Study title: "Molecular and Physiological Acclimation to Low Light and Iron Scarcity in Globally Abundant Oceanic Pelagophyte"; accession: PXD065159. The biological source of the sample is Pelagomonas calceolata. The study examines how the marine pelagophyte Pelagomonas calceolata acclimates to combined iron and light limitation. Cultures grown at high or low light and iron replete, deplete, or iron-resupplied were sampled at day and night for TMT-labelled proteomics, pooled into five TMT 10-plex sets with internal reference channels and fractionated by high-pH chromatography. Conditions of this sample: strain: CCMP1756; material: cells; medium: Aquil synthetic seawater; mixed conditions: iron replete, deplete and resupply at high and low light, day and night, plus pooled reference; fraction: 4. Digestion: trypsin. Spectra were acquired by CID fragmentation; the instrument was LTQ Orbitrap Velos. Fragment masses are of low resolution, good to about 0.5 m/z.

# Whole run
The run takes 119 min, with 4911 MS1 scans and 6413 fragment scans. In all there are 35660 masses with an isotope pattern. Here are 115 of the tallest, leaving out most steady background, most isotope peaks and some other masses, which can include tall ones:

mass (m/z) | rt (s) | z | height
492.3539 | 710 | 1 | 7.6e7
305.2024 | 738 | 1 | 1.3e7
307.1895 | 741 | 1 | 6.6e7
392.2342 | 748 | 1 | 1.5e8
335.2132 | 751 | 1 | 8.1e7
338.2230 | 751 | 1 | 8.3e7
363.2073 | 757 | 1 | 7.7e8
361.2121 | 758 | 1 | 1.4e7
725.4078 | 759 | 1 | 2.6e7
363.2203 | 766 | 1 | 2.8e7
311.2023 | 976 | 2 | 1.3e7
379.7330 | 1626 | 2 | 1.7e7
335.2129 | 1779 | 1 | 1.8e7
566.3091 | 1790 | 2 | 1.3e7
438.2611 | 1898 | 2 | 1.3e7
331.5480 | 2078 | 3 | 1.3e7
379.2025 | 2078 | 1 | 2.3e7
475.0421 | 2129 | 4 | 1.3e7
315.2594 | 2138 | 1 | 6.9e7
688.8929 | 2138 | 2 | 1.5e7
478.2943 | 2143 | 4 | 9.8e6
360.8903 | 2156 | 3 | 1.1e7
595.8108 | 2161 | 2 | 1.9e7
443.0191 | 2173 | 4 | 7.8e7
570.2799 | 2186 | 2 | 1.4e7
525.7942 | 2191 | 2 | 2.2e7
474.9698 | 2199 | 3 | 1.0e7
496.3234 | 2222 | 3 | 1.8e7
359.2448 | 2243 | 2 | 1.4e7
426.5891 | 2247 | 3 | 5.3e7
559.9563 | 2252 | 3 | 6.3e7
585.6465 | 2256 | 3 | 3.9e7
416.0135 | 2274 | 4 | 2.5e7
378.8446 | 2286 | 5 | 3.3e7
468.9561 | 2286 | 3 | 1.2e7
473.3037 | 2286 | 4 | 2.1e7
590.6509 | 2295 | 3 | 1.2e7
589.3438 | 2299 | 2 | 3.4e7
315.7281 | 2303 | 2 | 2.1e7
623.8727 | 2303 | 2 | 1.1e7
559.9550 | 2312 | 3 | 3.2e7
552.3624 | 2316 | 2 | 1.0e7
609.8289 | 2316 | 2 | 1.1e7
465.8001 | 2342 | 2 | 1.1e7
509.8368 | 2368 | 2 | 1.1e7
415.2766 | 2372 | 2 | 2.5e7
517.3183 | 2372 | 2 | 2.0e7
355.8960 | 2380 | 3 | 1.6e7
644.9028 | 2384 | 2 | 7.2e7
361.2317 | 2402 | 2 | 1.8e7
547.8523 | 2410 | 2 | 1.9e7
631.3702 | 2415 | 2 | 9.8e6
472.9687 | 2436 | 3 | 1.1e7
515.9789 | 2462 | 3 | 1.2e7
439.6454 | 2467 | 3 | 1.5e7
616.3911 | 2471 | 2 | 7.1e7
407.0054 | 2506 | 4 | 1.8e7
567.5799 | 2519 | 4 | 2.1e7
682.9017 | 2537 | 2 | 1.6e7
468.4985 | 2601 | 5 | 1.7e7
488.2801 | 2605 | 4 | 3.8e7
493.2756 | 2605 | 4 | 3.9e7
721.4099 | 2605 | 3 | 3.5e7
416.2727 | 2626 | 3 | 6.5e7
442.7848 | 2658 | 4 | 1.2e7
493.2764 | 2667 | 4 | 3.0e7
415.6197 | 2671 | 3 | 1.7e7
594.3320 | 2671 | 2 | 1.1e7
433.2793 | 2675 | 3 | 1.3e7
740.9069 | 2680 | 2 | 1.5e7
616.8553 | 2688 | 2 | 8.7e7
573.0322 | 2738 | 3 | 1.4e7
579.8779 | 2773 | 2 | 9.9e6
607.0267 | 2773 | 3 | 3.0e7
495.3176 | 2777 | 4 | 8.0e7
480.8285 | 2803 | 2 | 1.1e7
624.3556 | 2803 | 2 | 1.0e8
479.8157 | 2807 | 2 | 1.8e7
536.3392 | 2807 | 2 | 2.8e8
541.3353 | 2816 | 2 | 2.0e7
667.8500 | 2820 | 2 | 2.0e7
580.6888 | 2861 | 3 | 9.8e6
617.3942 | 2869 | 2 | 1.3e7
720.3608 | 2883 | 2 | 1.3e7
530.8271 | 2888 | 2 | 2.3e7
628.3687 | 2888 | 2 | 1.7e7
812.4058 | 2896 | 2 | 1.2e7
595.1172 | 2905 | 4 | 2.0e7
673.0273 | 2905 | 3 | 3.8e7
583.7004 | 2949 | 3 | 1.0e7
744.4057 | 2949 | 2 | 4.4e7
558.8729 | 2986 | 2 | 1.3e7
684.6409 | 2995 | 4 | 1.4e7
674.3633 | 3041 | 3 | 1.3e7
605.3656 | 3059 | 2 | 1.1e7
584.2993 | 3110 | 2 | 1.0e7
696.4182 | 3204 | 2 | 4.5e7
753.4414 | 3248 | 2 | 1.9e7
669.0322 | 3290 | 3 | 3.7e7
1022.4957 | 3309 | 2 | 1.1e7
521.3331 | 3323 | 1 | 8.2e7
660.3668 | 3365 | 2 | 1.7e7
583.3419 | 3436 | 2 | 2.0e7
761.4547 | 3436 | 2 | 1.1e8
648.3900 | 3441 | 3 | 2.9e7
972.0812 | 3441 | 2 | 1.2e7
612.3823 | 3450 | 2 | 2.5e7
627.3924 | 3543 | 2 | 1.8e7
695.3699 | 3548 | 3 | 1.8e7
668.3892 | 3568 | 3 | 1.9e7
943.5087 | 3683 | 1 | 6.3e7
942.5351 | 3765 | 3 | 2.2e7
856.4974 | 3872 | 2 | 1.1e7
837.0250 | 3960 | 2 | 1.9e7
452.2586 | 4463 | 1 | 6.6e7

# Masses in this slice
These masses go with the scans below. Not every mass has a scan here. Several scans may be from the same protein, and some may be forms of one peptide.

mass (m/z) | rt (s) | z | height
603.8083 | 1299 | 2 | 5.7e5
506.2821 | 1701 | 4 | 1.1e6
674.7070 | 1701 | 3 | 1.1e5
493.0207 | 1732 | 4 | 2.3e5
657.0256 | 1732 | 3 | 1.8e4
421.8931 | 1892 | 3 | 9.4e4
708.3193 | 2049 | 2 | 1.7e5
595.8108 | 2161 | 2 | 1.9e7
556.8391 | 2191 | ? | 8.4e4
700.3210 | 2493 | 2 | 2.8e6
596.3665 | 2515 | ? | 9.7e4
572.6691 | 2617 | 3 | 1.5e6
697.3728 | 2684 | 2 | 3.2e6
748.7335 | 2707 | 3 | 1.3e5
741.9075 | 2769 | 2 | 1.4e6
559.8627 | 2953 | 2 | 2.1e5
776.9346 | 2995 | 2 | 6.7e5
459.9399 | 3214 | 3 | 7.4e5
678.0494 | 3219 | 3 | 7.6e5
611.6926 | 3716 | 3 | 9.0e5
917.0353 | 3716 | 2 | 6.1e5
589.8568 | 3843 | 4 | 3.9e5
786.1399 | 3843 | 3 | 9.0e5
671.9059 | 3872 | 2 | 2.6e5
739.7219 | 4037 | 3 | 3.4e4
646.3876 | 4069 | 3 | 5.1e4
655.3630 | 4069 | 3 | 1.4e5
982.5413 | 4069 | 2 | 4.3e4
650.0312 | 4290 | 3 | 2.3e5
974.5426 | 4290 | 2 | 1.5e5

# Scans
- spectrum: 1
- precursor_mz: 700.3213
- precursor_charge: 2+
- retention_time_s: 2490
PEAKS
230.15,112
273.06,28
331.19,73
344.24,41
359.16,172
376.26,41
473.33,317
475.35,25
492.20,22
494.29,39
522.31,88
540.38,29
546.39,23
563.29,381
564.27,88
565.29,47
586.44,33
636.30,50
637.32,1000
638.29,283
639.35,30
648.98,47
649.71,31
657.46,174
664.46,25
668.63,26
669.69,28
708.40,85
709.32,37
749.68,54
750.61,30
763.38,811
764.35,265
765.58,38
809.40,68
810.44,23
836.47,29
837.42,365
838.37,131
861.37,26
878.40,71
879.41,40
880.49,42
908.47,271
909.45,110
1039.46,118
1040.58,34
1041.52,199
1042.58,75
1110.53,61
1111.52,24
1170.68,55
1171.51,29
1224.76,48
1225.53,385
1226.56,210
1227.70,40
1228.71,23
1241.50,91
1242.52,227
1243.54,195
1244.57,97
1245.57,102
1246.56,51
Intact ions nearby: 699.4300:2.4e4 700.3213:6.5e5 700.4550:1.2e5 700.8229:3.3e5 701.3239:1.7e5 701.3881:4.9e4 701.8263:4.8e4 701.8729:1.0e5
Proposed sequence: (tmt)-EYDAEAMADR
Probability: 99%
Marked peaks:
492.20 → y4
563.29 → y5 +A
763.38 → y7 +AE
878.40 → y8 +D
1041.52 → y9 +Y
359.16 → b1 +(tmt)-E
522.31 → b2 +Y
637.32 → b3 +D
708.40 → b4 +A
837.42 → b5 +E
908.47 → b6 +A
1039.46 → b7 +M
1110.53 → b8 +A
1225.53 → b9 +D
344.24 → y3-NH3
861.37 → y8-NH3
331.19 → a1
494.29 → a2
809.40 → a5
880.49 → a6
564.27 → y5 13C
638.29 → b3 13C
709.32 → b4 13C
764.35 → y7 13C
838.37 → b5 13C
879.41 → y8 13C
909.45 → b6 13C
1040.58 → b7 13C
1042.58 → y9 13C
1111.52 → b8 13C
1226.56 → b9 13C

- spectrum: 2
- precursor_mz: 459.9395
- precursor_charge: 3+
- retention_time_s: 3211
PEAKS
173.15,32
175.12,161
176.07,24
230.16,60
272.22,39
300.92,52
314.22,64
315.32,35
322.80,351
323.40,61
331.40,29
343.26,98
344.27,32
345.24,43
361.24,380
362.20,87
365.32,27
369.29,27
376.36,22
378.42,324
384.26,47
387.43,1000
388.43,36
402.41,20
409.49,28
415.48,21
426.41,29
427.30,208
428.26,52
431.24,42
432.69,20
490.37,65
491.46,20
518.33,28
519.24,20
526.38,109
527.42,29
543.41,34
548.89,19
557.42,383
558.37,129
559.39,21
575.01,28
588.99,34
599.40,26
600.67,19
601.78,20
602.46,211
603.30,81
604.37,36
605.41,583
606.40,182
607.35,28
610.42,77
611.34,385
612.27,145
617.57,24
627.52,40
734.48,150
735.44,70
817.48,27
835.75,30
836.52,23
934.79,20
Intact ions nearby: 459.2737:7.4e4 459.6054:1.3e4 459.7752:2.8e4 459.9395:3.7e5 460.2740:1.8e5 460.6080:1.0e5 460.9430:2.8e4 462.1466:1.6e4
Proposed sequence: (tmt)-LFDETVLRR
Probability: 99%
Marked peaks:
175.12 → y1 +R
331.40 → y2 +R
543.41 → y4 +VL
272.22 → y4++
322.80 → y5++ +T
387.43 → y6++ +E
518.33 → y8++ +FD
343.26 → b1 +(tmt)-L
490.37 → b2 +F
605.41 → b3 +D
734.48 → b4 +E
602.46 → b8++
427.30 → y3-NH3
526.38 → y4-NH3
378.42 → y6-H2O++
817.48 → b5-H2O
428.26 → y3-NH3 13C
491.46 → b2 13C
527.42 → y4-NH3 13C
606.40 → b3 13C
735.44 → b4 13C

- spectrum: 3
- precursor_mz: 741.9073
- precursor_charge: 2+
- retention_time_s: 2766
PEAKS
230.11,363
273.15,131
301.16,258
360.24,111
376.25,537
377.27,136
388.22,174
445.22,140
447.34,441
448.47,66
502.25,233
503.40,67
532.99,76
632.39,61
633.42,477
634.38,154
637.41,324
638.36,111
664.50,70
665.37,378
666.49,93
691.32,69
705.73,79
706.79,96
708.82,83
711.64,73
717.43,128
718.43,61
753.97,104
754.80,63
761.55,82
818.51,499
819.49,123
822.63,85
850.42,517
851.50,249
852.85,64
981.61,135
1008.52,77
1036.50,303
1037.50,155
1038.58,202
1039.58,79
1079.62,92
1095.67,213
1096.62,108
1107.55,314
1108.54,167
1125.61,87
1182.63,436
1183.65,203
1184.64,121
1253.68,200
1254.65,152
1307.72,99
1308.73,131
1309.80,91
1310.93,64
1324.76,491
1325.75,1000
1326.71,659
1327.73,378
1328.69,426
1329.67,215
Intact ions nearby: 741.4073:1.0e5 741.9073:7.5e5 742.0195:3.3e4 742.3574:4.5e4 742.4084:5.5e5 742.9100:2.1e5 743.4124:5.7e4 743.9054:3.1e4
Proposed sequence: (tmt)-ASGGYGQWAK(tmt)
Probability: 99%
Marked peaks:
376.25 → y1 +K(tmt)
447.34 → y2 +A
633.42 → y3 +W
761.55 → y4 +Q
818.51 → y5 +G
981.61 → y6 +Y
1038.58 → y7 +G
1095.67 → y8 +G
1182.63 → y9 +S
301.16 → b1 +(tmt)-A
388.22 → b2 +S
445.22 → b3 +G
502.25 → b4 +G
665.37 → b5 +Y
850.42 → b7 +GQ
1036.50 → b8 +W
1107.55 → b9 +A
273.15 → a1
360.24 → a2
1008.52 → a8
377.27 → y1 13C
448.47 → y2 13C
503.40 → b4 13C
634.38 → y3 13C
666.49 → b5 13C
819.49 → y5 13C
851.50 → b7 13C
1037.50 → b8 13C
1039.58 → y7 13C
1096.62 → y8 13C
1108.54 → b9 13C
1183.65 → y9 13C

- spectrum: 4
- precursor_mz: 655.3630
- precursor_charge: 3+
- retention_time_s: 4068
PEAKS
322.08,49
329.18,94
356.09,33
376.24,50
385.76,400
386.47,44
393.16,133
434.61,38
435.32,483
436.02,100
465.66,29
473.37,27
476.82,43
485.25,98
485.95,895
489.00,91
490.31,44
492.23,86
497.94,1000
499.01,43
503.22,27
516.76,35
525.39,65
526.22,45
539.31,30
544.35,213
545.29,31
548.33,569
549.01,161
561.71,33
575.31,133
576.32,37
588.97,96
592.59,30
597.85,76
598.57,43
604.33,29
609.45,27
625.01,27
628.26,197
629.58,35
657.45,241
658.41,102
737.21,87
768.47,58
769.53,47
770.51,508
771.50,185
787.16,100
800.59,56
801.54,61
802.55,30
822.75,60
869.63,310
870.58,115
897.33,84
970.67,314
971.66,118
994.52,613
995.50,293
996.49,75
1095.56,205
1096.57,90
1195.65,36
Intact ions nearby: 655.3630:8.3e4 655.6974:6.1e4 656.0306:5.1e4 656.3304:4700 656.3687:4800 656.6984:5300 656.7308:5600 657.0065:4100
Proposed sequence: (tmt)-AATALLVTPEEFVAM(ox)R
Probability: 99%
Marked peaks:
322.08 → y2 +M(ox)R
393.16 → y3 +A
492.23 → y4 +V
768.47 → y6 +EF
897.33 → y7 +E
994.52 → y8 +P
497.94 → y8++
1095.56 → y9 +T
548.33 → y9++
597.85 → y10++ +V
473.37 → b3 +(tmt)-AAT
544.35 → b4 +A
657.45 → b5 +L
770.51 → b6 +L
385.76 → b6++
869.63 → b7 +V
435.32 → b7++
970.67 → b8 +T
485.95 → b8++
737.21 → b12++
376.24 → y3-NH3
489.00 → y8-H2O++
539.31 → y9-H2O++
588.97 → y10-H2O++
476.82 → b8-H2O++
525.39 → b9-H2O++
545.29 → b4 13C
658.41 → b5 13C
771.50 → b6 13C
870.58 → b7 13C
971.66 → b8 13C
995.50 → y8 13C
1096.57 → y9 13C

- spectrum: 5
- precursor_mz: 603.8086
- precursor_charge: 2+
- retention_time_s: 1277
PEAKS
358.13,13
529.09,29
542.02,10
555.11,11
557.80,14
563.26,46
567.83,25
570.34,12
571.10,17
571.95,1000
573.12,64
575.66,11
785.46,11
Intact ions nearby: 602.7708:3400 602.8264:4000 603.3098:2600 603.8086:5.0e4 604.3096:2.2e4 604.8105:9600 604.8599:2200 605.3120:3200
Proposed sequence: (tmt)-QM(ox)ELNNGR
Probability: 90%
Marked peaks: none made

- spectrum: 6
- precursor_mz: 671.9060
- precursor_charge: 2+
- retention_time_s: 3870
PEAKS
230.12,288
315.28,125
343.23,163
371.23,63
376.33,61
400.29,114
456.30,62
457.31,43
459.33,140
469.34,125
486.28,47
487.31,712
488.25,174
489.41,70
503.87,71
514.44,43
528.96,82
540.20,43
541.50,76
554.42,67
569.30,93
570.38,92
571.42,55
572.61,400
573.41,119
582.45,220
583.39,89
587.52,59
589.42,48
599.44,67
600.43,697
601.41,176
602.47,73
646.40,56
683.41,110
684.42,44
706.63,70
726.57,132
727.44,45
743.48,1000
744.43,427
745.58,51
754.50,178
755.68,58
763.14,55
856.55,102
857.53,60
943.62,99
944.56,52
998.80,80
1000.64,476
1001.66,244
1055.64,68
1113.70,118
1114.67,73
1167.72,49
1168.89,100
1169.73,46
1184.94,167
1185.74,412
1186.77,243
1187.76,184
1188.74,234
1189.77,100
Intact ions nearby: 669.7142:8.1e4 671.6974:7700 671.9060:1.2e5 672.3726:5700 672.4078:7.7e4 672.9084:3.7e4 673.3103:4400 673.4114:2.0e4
Proposed sequence: (tmt)-LGSIPGPFGLR
Probability: 99%
Marked peaks:
589.42 → y5
646.40 → y6 +G
743.48 → y7 +P
856.55 → y8 +I
943.62 → y9 +S
1000.64 → y10 +G
343.23 → b1 +(tmt)-L
400.29 → b2 +G
487.31 → b3 +S
600.43 → b4 +I
754.50 → b6 +PG
1055.64 → b9 +PFG
469.34 → b3-H2O
582.45 → b4-H2O
315.28 → a1
459.33 → a3
488.25 → b3 13C
583.39 → b4-H2O 13C
601.41 → b4 13C
744.43 → y7 13C
755.68 → b6 13C
857.53 → y8 13C
944.56 → y9 13C
1001.66 → y10 13C

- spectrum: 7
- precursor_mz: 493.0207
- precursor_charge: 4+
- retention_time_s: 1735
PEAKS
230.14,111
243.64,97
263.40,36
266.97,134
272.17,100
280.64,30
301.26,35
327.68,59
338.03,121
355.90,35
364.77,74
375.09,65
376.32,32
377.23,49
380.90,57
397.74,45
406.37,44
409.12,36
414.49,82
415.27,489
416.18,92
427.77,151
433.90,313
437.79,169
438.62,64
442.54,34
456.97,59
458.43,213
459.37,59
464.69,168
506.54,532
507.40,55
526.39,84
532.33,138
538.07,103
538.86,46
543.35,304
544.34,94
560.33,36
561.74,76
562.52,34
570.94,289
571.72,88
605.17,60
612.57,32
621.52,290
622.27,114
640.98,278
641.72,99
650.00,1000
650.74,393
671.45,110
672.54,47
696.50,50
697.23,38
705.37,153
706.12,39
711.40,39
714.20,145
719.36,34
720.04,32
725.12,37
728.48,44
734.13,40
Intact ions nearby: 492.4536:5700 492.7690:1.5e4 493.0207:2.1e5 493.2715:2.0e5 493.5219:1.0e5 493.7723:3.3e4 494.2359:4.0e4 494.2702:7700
Proposed sequence: (tmt)-ANAGQGTEHNIDRK(tmt)
Probability: 99%
Marked peaks:
532.33 → y2 +RK(tmt)
266.97 → y2++
437.79 → y5++ +NID
506.54 → y6++ +H
570.94 → y7++ +E
621.52 → y8++ +T
650.00 → y9++ +G
433.90 → y9+++
714.20 → y10++ +Q
301.26 → b1 +(tmt)-A
543.35 → b4 +NAG
671.45 → b5 +Q
728.48 → b6 +G
458.43 → a3
415.27 → b2 or b7++
544.34 → b4 13C
672.54 → b5 13C

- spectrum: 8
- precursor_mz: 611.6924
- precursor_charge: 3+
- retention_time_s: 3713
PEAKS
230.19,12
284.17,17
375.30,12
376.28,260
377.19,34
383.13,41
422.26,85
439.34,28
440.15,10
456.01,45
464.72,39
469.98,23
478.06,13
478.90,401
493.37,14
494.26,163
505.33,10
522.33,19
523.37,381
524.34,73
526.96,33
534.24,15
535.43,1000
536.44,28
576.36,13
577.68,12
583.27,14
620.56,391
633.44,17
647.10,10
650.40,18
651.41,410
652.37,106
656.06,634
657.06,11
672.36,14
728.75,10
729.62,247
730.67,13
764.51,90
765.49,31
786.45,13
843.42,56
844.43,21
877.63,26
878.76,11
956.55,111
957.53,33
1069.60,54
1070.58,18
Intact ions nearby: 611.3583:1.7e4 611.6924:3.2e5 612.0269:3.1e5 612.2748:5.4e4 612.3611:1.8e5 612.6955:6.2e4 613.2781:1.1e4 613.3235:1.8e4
Proposed sequence: (tmt)-DNAAANGIIIGAFK(tmt)
Probability: 99%
Marked peaks:
376.28 → y1 +K(tmt)
523.37 → y2 +F
651.41 → y4 +GA
764.51 → y5 +I
877.63 → y6 +I
439.34 → y6++
843.42 → b7
422.26 → b7++
956.55 → b8 +I
478.90 → b8++
1069.60 → b9 +I
535.43 → b9++
620.56 → b11++ +IG
656.06 → b12++ +A
729.62 → b13++ +F
469.98 → b8-H2O++
377.19 → y1 13C
765.49 → y5 13C
844.43 → b7 13C
878.76 → y6 13C
957.53 → b8 13C
1070.58 → b9 13C

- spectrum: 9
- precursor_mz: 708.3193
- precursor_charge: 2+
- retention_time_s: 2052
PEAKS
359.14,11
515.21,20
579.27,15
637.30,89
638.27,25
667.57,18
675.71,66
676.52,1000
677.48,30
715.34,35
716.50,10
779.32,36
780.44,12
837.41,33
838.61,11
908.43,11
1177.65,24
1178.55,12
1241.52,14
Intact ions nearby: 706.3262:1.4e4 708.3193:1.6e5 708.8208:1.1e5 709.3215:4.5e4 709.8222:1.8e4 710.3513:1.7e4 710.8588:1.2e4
Relative to scan 1, this peptide measures about 16.00 Da heavier. Shared peaks include that scan's b3, b5 and b6. Shifted by that mass: that scan's b9 to 1241.52, y7 to 779.32.
Proposed sequence: (tmt)-EYDAEAM(ox)ADR
Probability: 90%
Marked peaks:
779.32 → y7
637.30 → b3 +(tmt)-EYD
837.41 → b5 +AE
908.43 → b6 +A
1241.52 → b9 +M(ox)AD
638.27 → b3 13C
780.44 → y7 13C

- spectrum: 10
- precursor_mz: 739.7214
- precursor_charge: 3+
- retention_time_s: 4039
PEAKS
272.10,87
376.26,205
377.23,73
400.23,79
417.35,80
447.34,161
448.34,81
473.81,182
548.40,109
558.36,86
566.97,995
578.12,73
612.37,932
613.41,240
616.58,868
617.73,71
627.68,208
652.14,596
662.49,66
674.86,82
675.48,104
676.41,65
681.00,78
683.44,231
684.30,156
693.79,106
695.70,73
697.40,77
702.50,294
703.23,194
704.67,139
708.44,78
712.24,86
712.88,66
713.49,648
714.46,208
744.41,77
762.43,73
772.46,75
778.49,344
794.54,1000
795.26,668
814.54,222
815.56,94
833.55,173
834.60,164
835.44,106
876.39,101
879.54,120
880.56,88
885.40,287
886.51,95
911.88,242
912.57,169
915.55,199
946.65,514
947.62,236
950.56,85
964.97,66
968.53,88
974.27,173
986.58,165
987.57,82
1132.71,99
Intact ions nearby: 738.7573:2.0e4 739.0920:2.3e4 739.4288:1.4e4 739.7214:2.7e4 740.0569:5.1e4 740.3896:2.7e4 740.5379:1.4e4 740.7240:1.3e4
Proposed sequence: (tmt)-FAADGAALWVATTTPDGAPR
Probability: 99%
Marked peaks:
400.23 → y4
612.37 → y6 +PD
713.49 → y7 +T
814.54 → y8 +T
915.55 → y9 +T
986.58 → y10 +A
762.43 → b6
833.55 → b7 +A
946.65 → b8 +L
1132.71 → b9 +W
566.97 → b9++
616.58 → b10++ +V
652.14 → b11++ +A
702.50 → b12++ +T
794.54 → b14-H2O++
613.41 → y6 13C
714.46 → y7 13C
947.62 → b8 13C
987.57 → y10 13C

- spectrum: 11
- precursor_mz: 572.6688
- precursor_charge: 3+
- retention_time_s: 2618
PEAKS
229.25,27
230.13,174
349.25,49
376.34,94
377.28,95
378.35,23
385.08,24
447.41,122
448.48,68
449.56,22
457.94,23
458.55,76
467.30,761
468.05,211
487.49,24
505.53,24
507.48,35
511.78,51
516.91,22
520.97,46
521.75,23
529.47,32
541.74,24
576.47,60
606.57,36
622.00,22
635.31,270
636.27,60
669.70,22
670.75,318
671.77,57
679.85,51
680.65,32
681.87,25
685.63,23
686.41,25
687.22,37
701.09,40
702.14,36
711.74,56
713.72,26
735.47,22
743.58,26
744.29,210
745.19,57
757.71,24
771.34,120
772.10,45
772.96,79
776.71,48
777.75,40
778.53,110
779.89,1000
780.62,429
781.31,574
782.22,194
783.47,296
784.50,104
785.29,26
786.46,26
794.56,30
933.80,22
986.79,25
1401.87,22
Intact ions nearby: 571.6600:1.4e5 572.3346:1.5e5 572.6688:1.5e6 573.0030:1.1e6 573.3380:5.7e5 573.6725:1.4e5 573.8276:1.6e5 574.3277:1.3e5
Proposed sequence: (tmt)-FAGYDK(tmt)EAK(tmt)
Probability: 95%
Marked peaks:
376.34 → y1 +K(tmt)
447.41 → y2 +A
576.47 → y3 +E
933.80 → y4 +K(tmt)
467.30 → y4++
606.57 → y6++ +YD
377.28 → b1 +(tmt)-F
783.47 → b5
349.25 → a1
635.31 → b7++ or y7++
670.75 → y8++ or b8++
378.35 → b1 13C
784.50 → b5 13C

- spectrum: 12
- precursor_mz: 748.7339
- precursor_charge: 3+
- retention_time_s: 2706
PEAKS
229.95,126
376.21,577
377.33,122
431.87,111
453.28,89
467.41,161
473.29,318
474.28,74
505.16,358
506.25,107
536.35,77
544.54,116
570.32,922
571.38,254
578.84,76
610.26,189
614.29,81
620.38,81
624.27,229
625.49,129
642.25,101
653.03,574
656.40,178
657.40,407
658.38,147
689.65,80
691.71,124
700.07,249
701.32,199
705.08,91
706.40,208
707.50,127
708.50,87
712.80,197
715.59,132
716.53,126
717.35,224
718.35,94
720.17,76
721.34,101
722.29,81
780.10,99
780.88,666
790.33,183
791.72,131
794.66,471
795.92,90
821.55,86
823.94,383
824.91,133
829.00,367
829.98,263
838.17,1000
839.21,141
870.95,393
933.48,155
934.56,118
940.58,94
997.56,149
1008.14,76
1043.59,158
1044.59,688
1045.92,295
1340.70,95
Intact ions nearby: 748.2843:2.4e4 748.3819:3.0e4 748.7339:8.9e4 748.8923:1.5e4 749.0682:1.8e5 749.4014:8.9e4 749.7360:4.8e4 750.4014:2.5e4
Proposed sequence: (tmt)-C(cam)DK(tmt)APGC(cam)GPWSPPK(tmt)
Probability: 99%
Marked peaks:
376.21 → y1 +K(tmt)
473.29 → y2 +P
570.32 → y3 +P
657.40 → y4 +S
940.58 → y6 +PW
997.56 → y7 +G
656.40 → y10++ +PGC(cam)
691.71 → y11++ +A
870.95 → y12++ +K(tmt)
505.16 → b2 +(tmt)-C(cam)D
431.87 → b3++ +K(tmt)
933.48 → b4 +A
467.41 → b4++
544.54 → b6++ +PG
624.27 → b7++ +C(cam)
653.03 → b8++ +G
701.32 → b9++ +P
794.66 → b10++ +W
838.17 → b11++ +S
829.00 → b11-H2O++
377.33 → y1 13C
474.28 → y2 13C
506.25 → b2 13C
571.38 → y3 13C
658.38 → y4 13C
934.56 → b4 13C

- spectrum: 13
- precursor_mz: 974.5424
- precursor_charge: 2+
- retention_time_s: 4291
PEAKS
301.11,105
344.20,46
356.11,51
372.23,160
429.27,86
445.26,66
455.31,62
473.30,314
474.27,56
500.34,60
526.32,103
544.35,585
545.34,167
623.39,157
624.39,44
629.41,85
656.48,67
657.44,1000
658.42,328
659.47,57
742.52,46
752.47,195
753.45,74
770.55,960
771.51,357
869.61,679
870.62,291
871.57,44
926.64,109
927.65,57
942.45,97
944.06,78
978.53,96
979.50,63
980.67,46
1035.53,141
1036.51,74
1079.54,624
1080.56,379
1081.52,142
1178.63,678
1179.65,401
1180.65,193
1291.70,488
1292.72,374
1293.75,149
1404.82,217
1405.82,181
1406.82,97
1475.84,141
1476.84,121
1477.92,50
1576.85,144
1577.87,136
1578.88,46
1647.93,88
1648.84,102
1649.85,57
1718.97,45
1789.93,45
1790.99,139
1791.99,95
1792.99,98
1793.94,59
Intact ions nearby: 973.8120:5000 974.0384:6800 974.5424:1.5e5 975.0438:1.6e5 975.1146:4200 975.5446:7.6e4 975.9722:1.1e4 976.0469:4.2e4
Relative to scan 4, this peptide measures about 16.00 Da lighter. The peaks in common include scan 4's b3, b4, b5, b6 and b7. Shifted by that mass: scan 4's y8 to 978.53, y9 to 1079.54.
Proposed sequence: (tmt)-AATALLVTPEEFVAMR
Probability: 99%
Marked peaks:
623.39 → y5
978.53 → y8 +PEE
1079.54 → y9 +T
1178.63 → y10 +V
1291.70 → y11 +L
1404.82 → y12 +L
1475.84 → y13 +A
1576.85 → y14 +T
1647.93 → y15 +A
301.11 → b1 +(tmt)-A
372.23 → b2 +A
473.30 → b3 +T
544.35 → b4 +A
657.44 → b5 +L
770.55 → b6 +L
869.61 → b7 +V
455.31 → b3-H2O
526.32 → b4-H2O
344.20 → a2
445.26 → a3
629.41 → a5
742.52 → a6
752.47 → b6-H2O or y6
474.27 → b3 13C
545.34 → b4 13C
624.39 → y5 13C
658.42 → b5 13C
771.51 → b6 13C
870.62 → b7 13C
979.50 → y8 13C
1080.56 → y9 13C
1179.65 → y10 13C
1292.72 → y11 13C
1405.82 → y12 13C
1476.84 → y13 13C
1577.87 → y14 13C
1648.84 → y15 13C

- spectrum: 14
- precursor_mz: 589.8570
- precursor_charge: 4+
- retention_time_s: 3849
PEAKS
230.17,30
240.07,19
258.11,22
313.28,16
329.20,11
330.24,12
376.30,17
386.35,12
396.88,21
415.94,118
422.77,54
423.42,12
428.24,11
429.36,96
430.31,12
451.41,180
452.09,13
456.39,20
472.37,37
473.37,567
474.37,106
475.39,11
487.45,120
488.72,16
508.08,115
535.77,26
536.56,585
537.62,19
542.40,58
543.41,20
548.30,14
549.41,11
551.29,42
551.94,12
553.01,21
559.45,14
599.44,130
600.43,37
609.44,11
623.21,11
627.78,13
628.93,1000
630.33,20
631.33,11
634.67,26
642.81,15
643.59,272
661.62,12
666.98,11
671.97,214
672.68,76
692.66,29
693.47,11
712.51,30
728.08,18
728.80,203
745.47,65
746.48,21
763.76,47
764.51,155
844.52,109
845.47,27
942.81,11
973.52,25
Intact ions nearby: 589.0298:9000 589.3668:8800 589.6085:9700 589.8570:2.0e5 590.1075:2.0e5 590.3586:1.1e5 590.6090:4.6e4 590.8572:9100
Proposed sequence: (tmt)-VTEADVEQALGIAK(tmt)PK(tmt)
Probability: 99%
Marked peaks:
473.37 → y2 +PK(tmt)
415.94 → y3++ +K(tmt)
451.41 → y4++ +A
508.08 → y5++ +I
536.56 → y6++ +G
692.66 → y9++ +QAL
745.47 → b5
844.52 → b6 +V
973.52 → b7 +E
487.45 → b7++
551.29 → b8++ +Q
643.59 → b10++ +AL
671.97 → b11++ +G
728.80 → b12++ +I
456.39 → y2-NH3
474.37 → y2 13C
746.48 → b5 13C
845.47 → b6 13C

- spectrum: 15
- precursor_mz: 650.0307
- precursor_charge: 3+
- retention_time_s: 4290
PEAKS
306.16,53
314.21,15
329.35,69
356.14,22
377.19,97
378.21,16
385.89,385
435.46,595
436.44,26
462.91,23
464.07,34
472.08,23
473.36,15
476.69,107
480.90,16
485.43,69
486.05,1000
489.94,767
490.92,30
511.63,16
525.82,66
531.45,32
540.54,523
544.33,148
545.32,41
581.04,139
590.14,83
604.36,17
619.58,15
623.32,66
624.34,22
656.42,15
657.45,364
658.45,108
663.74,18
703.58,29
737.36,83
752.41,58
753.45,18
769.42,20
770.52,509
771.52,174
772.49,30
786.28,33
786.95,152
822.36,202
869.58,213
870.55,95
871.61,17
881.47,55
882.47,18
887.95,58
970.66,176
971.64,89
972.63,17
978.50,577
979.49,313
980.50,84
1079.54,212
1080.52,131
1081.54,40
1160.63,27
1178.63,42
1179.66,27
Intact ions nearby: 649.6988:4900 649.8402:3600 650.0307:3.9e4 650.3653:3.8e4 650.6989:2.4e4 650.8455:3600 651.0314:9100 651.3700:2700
The same neutral mass as scan 13, in a different charge state and at about the same time. The peaks in common include scan 13's b4, b5, b6, b7, y5, y8, y9 and y10.
Proposed sequence: (tmt)-AATALLVTPEEFVAMR
Probability: 99%
Marked peaks:
306.16 → y2 +MR
377.19 → y3 +A
623.32 → y5 +FV
752.41 → y6 +E
881.47 → y7 +E
978.50 → y8 +P
489.94 → y8++
1079.54 → y9 +T
540.54 → y9++
1178.63 → y10 +V
473.36 → b3 +(tmt)-AAT
544.33 → b4 +A
657.45 → b5 +L
770.52 → b6 +L
385.89 → b6++
869.58 → b7 +V
435.46 → b7++
970.66 → b8 +T
486.05 → b8++
737.36 → b12++
786.95 → b13++ +V
822.36 → b14++ +A
531.45 → y9-H2O++
1160.63 → y10-H2O
581.04 → y10-H2O++
590.14 → y10++ or b10-H2O++
378.21 → y3 13C
545.32 → b4 13C
624.34 → y5 13C
658.45 → b5 13C
753.45 → y6 13C
771.52 → b6 13C
870.55 → b7 13C
882.47 → y7 13C
971.64 → b8 13C
979.49 → y8 13C
1080.52 → y9 13C
1179.66 → y10 13C

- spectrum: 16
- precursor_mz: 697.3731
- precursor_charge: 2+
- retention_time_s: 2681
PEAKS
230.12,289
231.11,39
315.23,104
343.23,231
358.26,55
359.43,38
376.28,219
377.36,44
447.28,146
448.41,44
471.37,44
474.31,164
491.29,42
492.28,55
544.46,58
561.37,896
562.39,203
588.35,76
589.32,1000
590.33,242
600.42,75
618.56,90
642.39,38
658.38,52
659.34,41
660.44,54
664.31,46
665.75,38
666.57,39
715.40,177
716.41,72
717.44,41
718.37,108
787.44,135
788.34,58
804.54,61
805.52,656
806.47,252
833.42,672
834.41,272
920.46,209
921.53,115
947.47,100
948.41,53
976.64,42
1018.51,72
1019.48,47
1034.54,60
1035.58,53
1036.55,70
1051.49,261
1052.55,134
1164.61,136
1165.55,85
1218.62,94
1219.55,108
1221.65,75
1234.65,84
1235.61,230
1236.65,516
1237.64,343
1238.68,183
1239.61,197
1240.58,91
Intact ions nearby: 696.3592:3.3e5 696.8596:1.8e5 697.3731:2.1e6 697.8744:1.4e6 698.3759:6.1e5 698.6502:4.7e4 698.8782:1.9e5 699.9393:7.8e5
Proposed sequence: (tmt)-LMDEDNAK(tmt)
Probability: 99%
Marked peaks:
376.28 → y1 +K(tmt)
447.28 → y2 +A
805.52 → y5 +EDN
920.46 → y6 +D
1051.49 → y7 +M
343.23 → b1 +(tmt)-L
474.31 → b2 +M
589.32 → b3 +D
718.37 → b4 +E
833.42 → b5 +D
947.47 → b6 +N
1018.51 → b7 +A
358.26 → y1-H2O
658.38 → y4-H2O
787.44 → y5-H2O
1034.54 → y7-NH3
315.23 → a1
561.37 → y3 or a3
377.36 → y1 13C
448.41 → y2 13C
590.33 → b3 13C
806.47 → y5 13C
834.41 → b5 13C
921.53 → y6 13C
948.41 → b6 13C
1019.48 → b7 13C
1052.55 → y7 13C

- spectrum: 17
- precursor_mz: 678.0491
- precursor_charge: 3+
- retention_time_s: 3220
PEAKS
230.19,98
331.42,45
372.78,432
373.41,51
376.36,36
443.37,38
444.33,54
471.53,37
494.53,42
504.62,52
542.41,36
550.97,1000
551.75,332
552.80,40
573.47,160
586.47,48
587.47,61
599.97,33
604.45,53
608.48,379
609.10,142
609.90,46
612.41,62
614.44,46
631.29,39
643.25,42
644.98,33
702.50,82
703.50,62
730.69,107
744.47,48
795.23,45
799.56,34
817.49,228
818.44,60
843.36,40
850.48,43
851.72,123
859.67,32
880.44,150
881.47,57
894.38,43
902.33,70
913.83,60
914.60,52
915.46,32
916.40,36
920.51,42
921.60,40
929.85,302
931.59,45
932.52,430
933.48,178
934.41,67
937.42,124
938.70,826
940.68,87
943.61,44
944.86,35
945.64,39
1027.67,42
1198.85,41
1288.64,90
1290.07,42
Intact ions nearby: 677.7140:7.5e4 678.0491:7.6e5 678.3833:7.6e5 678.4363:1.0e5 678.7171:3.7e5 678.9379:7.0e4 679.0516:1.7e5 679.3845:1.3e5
Proposed sequence: (tmt)-TLEEDDLQDLK(tmt)VR
Probability: 99%
Marked peaks:
372.78 → y4++
859.67 → y5 +D
494.53 → y6++ +Q
550.97 → y7++ +L
608.48 → y8++ +D
730.69 → y10++ +ED
795.23 → y11++ +E
851.72 → y12++ +L
331.42 → b1 +(tmt)-T
444.33 → b2 +L
573.47 → b3 +E
702.50 → b4 +E
817.49 → b5 +D
932.52 → b6 +D
587.47 → b8++ +LQ
1288.64 → b9 +D
644.98 → b9++
880.44 → b11++ +LK(tmt)
929.85 → b12++ +V
614.44 → y3-NH3
799.56 → b5-H2O
818.44 → b5 13C
933.48 → b6 13C

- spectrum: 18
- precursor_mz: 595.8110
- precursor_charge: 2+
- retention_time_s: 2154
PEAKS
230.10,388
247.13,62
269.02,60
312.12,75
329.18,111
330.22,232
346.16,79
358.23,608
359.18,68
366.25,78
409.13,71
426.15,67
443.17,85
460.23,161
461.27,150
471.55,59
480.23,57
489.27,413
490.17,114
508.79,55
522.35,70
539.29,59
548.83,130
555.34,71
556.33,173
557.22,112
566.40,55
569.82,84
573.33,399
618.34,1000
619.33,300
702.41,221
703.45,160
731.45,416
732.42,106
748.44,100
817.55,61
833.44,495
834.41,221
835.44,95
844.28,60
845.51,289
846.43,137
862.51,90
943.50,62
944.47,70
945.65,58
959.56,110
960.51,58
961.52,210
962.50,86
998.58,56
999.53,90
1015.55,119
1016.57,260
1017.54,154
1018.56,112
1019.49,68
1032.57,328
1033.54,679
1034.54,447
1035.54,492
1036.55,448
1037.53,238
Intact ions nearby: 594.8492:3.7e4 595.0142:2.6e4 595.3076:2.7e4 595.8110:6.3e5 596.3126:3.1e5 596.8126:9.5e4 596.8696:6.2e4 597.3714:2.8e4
Proposed sequence: (tmt)-QMELNNGR
Probability: 99%
Marked peaks:
346.16 → y3 +NGR
460.23 → y4 +N
573.33 → y5 +L
702.41 → y6 +E
833.44 → y7 +M
358.23 → b1 +(tmt)-Q
489.27 → b2 +M
618.34 → b3 +E
731.45 → b4 +L
845.51 → b5 +N
959.56 → b6 +N
1016.57 → b7 +G
329.18 → y3-NH3
555.34 → y5-H2O
556.33 → y5-NH3
998.58 → b7-H2O
999.53 → b7-NH3
330.22 → a1
817.55 → a5
359.18 → b1 13C
490.17 → b2 13C
619.33 → b3 13C
732.42 → b4 13C
834.41 → y7 13C
846.43 → b5 13C
960.51 → b6 13C
1017.54 → b7 13C

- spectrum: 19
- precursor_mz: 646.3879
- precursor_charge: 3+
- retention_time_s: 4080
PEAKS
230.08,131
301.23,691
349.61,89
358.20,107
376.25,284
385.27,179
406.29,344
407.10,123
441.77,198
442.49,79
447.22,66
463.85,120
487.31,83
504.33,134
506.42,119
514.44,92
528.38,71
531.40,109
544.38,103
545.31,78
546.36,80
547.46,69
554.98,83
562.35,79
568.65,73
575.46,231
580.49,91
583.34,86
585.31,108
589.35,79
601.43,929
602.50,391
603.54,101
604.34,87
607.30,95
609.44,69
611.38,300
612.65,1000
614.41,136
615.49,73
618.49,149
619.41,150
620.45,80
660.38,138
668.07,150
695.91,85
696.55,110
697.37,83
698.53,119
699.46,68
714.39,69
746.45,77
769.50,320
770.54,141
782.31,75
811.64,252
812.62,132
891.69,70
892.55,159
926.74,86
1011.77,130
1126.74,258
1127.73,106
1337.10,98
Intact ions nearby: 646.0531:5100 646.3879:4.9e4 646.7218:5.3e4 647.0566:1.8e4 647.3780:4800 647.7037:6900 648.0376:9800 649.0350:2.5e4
Proposed sequence: (tmt)-ANVLAALEDPLPQK(tmt)
Probability: 99%
Marked peaks:
376.25 → y1 +K(tmt)
504.33 → y2 +Q
601.43 → y3 +P
714.39 → y4 +L
811.64 → y5 +P
406.29 → y5++
463.85 → y6++ +D
528.38 → y7++ +E
585.31 → y8++ +L
301.23 → b1 +(tmt)-A
514.44 → b3 +NV
698.53 → b5 +LA
769.50 → b6 +A
441.77 → b7++ +L
1011.77 → b8 +E
506.42 → b8++
1126.74 → b9 +D
612.65 → b10++ +P
487.31 → y2-NH3
583.34 → y3-H2O
696.55 → y4-H2O
611.38 → y9-H2O++
609.44 → b4-H2O
554.98 → b9-H2O++
358.20 → y1-H2O or y4++
602.50 → y3 13C
699.46 → b5 13C
770.54 → b6 13C
812.62 → y5 13C
1127.73 → b9 13C

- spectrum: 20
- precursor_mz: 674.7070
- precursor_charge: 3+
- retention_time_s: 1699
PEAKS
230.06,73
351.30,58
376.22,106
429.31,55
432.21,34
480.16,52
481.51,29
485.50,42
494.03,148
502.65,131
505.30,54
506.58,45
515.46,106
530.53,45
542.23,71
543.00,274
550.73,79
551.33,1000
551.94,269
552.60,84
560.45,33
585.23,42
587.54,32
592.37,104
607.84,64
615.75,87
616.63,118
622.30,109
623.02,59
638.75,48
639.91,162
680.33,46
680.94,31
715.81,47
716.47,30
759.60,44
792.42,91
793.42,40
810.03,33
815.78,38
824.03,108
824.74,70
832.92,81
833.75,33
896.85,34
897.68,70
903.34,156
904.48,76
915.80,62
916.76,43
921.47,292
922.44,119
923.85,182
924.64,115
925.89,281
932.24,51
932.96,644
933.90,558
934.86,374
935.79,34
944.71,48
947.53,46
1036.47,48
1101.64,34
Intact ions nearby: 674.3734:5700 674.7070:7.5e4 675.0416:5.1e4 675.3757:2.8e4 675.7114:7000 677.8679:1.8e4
Proposed sequence: (tmt)-K(tmt)RNEDEEASEK(tmt)
Probability: 99%
Marked peaks:
376.22 → y1 +K(tmt)
505.30 → y2 +E
592.37 → y3 +S
792.42 → y5 +EA
921.47 → y6 +E
1036.47 → y7 +D
587.54 → b1 +(tmt)-K(tmt)
429.31 → b3++ +RN
494.03 → b4++ +E
1101.64 → b5 +D
551.33 → b5++
615.75 → b6++ +E
680.33 → b7++ +E
759.60 → b9++ +AS
824.03 → b10++ +E
793.42 → y5 13C
922.44 → y6 13C

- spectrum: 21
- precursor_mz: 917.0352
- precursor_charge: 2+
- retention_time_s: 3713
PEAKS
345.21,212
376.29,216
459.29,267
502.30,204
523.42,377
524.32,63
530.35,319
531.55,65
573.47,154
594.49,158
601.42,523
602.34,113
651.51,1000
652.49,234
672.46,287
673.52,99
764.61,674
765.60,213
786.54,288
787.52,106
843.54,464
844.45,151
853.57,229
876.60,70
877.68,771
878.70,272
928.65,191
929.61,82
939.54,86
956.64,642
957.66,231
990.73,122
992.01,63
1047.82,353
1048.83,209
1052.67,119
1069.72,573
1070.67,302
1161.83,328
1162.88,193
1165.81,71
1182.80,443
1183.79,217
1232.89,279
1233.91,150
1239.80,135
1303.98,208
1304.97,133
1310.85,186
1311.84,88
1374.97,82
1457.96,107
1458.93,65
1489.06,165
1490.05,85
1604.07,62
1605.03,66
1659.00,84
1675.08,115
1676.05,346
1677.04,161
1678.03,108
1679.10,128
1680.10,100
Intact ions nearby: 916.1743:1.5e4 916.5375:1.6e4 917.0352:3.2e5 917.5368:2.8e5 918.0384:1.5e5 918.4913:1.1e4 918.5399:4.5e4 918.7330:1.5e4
The same neutral mass as scan 8, in a different charge state and at about the same time. The peaks in common include scan 8's b7, b8, b9, y1, y2, y4, y5 and y6.
Proposed sequence: (tmt)-DNAAANGIIIGAFK(tmt)
Probability: 99%
Marked peaks:
376.29 → y1 +K(tmt)
523.42 → y2 +F
594.49 → y3 +A
651.51 → y4 +G
764.61 → y5 +I
877.68 → y6 +I
990.73 → y7 +I
1047.82 → y8 +G
1161.83 → y9 +N
1232.89 → y10 +A
1303.98 → y11 +A
1374.97 → y12 +A
1489.06 → y13 +N
345.21 → b1 +(tmt)-D
459.29 → b2 +N
530.35 → b3 +A
601.42 → b4 +A
672.46 → b5 +A
786.54 → b6 +N
843.54 → b7 +G
956.64 → b8 +I
1069.72 → b9 +I
1182.80 → b10 +I
1239.80 → b11 +G
1310.85 → b12 +A
1457.96 → b13 +F
939.54 → b8-NH3
1052.67 → b9-NH3
1165.81 → b10-NH3
502.30 → a3
573.47 → a4
928.65 → a8
524.32 → y2 13C
531.55 → b3 13C
602.34 → b4 13C
652.49 → y4 13C
673.52 → b5 13C
765.60 → y5 13C
787.52 → b6 13C
844.45 → b7 13C
878.70 → y6 13C
957.66 → b8 13C
1048.83 → y8 13C
1070.67 → b9 13C
1162.88 → y9 13C
1183.79 → b10 13C
1233.91 → y10 13C
1304.97 → y11 13C
1311.84 → b12 13C
1458.93 → b13 13C
1490.05 → y13 13C

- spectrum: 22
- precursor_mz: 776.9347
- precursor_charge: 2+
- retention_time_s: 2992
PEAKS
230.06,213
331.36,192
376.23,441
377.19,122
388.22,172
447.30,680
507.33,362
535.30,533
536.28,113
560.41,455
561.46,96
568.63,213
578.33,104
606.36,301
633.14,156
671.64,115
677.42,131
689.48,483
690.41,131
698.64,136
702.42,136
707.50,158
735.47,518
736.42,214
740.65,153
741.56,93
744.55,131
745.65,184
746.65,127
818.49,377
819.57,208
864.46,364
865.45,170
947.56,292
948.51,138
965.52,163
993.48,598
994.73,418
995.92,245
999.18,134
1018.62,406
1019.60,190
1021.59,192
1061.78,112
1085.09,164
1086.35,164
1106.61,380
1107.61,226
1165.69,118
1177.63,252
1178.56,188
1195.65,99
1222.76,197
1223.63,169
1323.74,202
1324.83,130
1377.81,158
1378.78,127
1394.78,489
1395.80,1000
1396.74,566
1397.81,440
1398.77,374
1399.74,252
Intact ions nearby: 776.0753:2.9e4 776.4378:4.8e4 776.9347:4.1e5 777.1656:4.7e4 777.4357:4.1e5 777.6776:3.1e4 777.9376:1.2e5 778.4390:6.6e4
Proposed sequence: (tmt)-TGFAEEEIAK(tmt)
Probability: 99%
Marked peaks:
376.23 → y1 +K(tmt)
447.30 → y2 +A
560.41 → y3 +I
689.48 → y4 +E
818.49 → y5 +E
947.56 → y6 +E
1018.62 → y7 +A
1165.69 → y8 +F
1222.76 → y9 +G
331.36 → b1 +(tmt)-T
388.22 → b2 +G
535.30 → b3 +F
606.36 → b4 +A
735.47 → b5 +E
864.46 → b6 +E
993.48 → b7 +E
1106.61 → b8 +I
1177.63 → b9 +A
507.33 → a3
578.33 → a4
965.52 → a7
377.19 → y1 13C
536.28 → b3 13C
561.46 → y3 13C
690.41 → y4 13C
736.42 → b5 13C
819.57 → y5 13C
865.45 → b6 13C
948.51 → y6 13C
1019.60 → y7 13C
1107.61 → b8 13C
1178.56 → b9 13C
1223.63 → y9 13C

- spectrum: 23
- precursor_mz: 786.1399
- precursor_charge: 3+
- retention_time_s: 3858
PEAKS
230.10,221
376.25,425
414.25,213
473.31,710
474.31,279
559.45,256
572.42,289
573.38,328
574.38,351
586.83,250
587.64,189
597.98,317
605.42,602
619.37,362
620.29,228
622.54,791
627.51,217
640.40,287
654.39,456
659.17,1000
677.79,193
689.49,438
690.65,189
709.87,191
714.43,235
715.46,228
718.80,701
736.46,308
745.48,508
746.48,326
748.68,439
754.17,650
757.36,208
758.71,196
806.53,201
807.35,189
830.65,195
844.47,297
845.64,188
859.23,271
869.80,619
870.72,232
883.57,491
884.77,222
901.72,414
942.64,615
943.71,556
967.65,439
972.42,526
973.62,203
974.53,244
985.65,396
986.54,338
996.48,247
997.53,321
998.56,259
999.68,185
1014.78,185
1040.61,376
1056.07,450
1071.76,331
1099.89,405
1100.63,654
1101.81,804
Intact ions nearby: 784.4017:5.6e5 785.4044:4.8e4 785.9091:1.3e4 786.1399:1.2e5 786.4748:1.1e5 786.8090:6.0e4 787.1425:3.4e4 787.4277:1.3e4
Same neutral mass as scan 14, at another charge and at about the same time. Recurring here: scan 14's b5, b6 and y2.
Proposed sequence: (tmt)-VTEADVEQALGIAK(tmt)PK(tmt)
Probability: 99%
Marked peaks:
376.25 → y1 +K(tmt)
473.31 → y2 +P
830.65 → y3 +K(tmt)
901.72 → y4 +A
1071.76 → y6 +GI
757.36 → y10++
806.53 → y11++ +V
559.45 → b3 +(tmt)-VTE
745.48 → b5 +AD
844.47 → b6 +V
1101.81 → b8 +EQ
586.83 → b9++ +A
942.64 → b14++
1014.78 → y5 or y15++
474.31 → y2 13C
845.64 → b6 13C

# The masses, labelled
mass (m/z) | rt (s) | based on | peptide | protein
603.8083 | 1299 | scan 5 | (tmt)-QM(ox)ELNNGR | Plastid light harvesting protein (A0A8J2SF49)
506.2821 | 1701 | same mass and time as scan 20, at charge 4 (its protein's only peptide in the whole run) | (tmt)-K(tmt)RNEDEEASEK(tmt) | 60S ribosomal protein L31 (A0A6U1KMU7) (rests on one peptide)
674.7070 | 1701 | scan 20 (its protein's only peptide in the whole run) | (tmt)-K(tmt)RNEDEEASEK(tmt) | 60S ribosomal protein L31 (A0A6U1KMU7) (rests on one peptide)
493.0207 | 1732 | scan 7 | (tmt)-ANAGQGTEHNIDRK(tmt) | glycine--tRNA ligase (A0A8J2WNC0)
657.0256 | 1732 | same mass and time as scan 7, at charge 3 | (tmt)-ANAGQGTEHNIDRK(tmt) | glycine--tRNA ligase (A0A8J2WNC0)
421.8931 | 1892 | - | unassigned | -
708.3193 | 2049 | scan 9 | (tmt)-EYDAEAM(ox)ADR | Large ribosomal subunit protein uL18 C-terminal eukaryotes domain-containing protein (A0A8J2SCH1)
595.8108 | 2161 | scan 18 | (tmt)-QMELNNGR | Plastid light harvesting protein (A0A8J2SF49)
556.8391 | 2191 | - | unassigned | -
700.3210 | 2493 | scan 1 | (tmt)-EYDAEAMADR | Large ribosomal subunit protein uL18 C-terminal eukaryotes domain-containing protein (A0A8J2SCH1)
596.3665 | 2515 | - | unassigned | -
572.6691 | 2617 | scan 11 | (tmt)-FAGYDK(tmt)EAK(tmt) | Large ribosomal subunit protein uL18 C-terminal eukaryotes domain-containing protein (A0A8J2SCH1)
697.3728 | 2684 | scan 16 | (tmt)-LMDEDNAK(tmt) | Large ribosomal subunit protein uL18 C-terminal eukaryotes domain-containing protein (A0A8J2SCH1)
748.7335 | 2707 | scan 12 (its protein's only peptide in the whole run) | (tmt)-C(cam)DK(tmt)APGC(cam)GPWSPPK(tmt) | Calnexin (A0A8J2WST5) (rests on one peptide)
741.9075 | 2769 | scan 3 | (tmt)-ASGGYGQWAK(tmt) | Uncharacterized protein (A0A8J2SAG0)
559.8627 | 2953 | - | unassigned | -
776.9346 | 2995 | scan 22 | (tmt)-TGFAEEEIAK(tmt) | PCI domain-containing protein (A0A7S4A230)
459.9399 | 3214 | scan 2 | (tmt)-LFDETVLRR | glycine--tRNA ligase (A0A8J2WNC0)
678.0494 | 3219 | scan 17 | (tmt)-TLEEDDLQDLK(tmt)VR | PCI domain-containing protein (A0A7S4A230)
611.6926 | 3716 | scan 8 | (tmt)-DNAAANGIIIGAFK(tmt) | Uncharacterized protein (A0A8J2SAG0)
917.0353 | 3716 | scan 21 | (tmt)-DNAAANGIIIGAFK(tmt) | Uncharacterized protein (A0A8J2SAG0)
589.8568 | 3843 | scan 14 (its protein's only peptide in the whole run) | (tmt)-VTEADVEQALGIAK(tmt)PK(tmt) | Dihydrolipoamide acetyltransferase component of pyruvate dehydrogenase complex (A0A8J2SBT1) (rests on one peptide)
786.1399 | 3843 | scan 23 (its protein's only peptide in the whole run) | (tmt)-VTEADVEQALGIAK(tmt)PK(tmt) | Dihydrolipoamide acetyltransferase component of pyruvate dehydrogenase complex (A0A8J2SBT1) (rests on one peptide)
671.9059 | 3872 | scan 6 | (tmt)-LGSIPGPFGLR | Plastid light harvesting protein (A0A8J2SF49)
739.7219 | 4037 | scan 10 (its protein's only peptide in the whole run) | (tmt)-FAADGAALWVATTTPDGAPR | Small-subunit processome Utp12 domain-containing protein (A0A8J2S589) (rests on one peptide)
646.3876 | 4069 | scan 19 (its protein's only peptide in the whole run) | (tmt)-ANVLAALEDPLPQK(tmt) | Sodium/calcium exchanger membrane region domain-containing protein (A0A8J2SMM5) (rests on one peptide)
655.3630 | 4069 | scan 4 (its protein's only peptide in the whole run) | (tmt)-AATALLVTPEEFVAM(ox)R | Annexin (A0A7S4E6L5) (rests on one peptide)
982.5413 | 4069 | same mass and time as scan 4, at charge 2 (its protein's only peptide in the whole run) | (tmt)-AATALLVTPEEFVAM(ox)R | Annexin (A0A7S4E6L5) (rests on one peptide)
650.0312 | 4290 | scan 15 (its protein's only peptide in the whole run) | (tmt)-AATALLVTPEEFVAMR | Annexin (A0A7S4E6L5) (rests on one peptide)
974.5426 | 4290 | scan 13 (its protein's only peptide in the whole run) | (tmt)-AATALLVTPEEFVAMR | Annexin (A0A7S4E6L5) (rests on one peptide)

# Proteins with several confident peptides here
- Scans 1, 9, 11 and 16: 3 peptides of Large ribosomal subunit protein uL18 C-terminal eukaryotes domain-containing protein (PECAL_2P09390, A0A8J2SCH1). These scans cover residues 189-207 and 220-227 of its 321 residues.
- Scans 2 and 7: 2 peptides of glycine--tRNA ligase (PECAL_4P13450, A0A8J2WNC0). These scans cover residues 84-106 of its 726 residues.
- Scans 3, 8 and 21: 2 peptides of Uncharacterized protein (PECAL_1P01290, A0A8J2SAG0). These scans cover residues 41-64 of its 232 residues.
- Scans 5, 6 and 18: 2 peptides of Plastid light harvesting protein (PECAL_3P08720, A0A8J2SF49). These scans cover residues 146-156 and 177-184 of its 210 residues.
- Scans 17 and 22: 2 peptides of PCI domain-containing protein (PCAL00307_LOCUS16689, A0A7S4A230). These scans cover residues 12-21 and 210-222 of its 454 residues.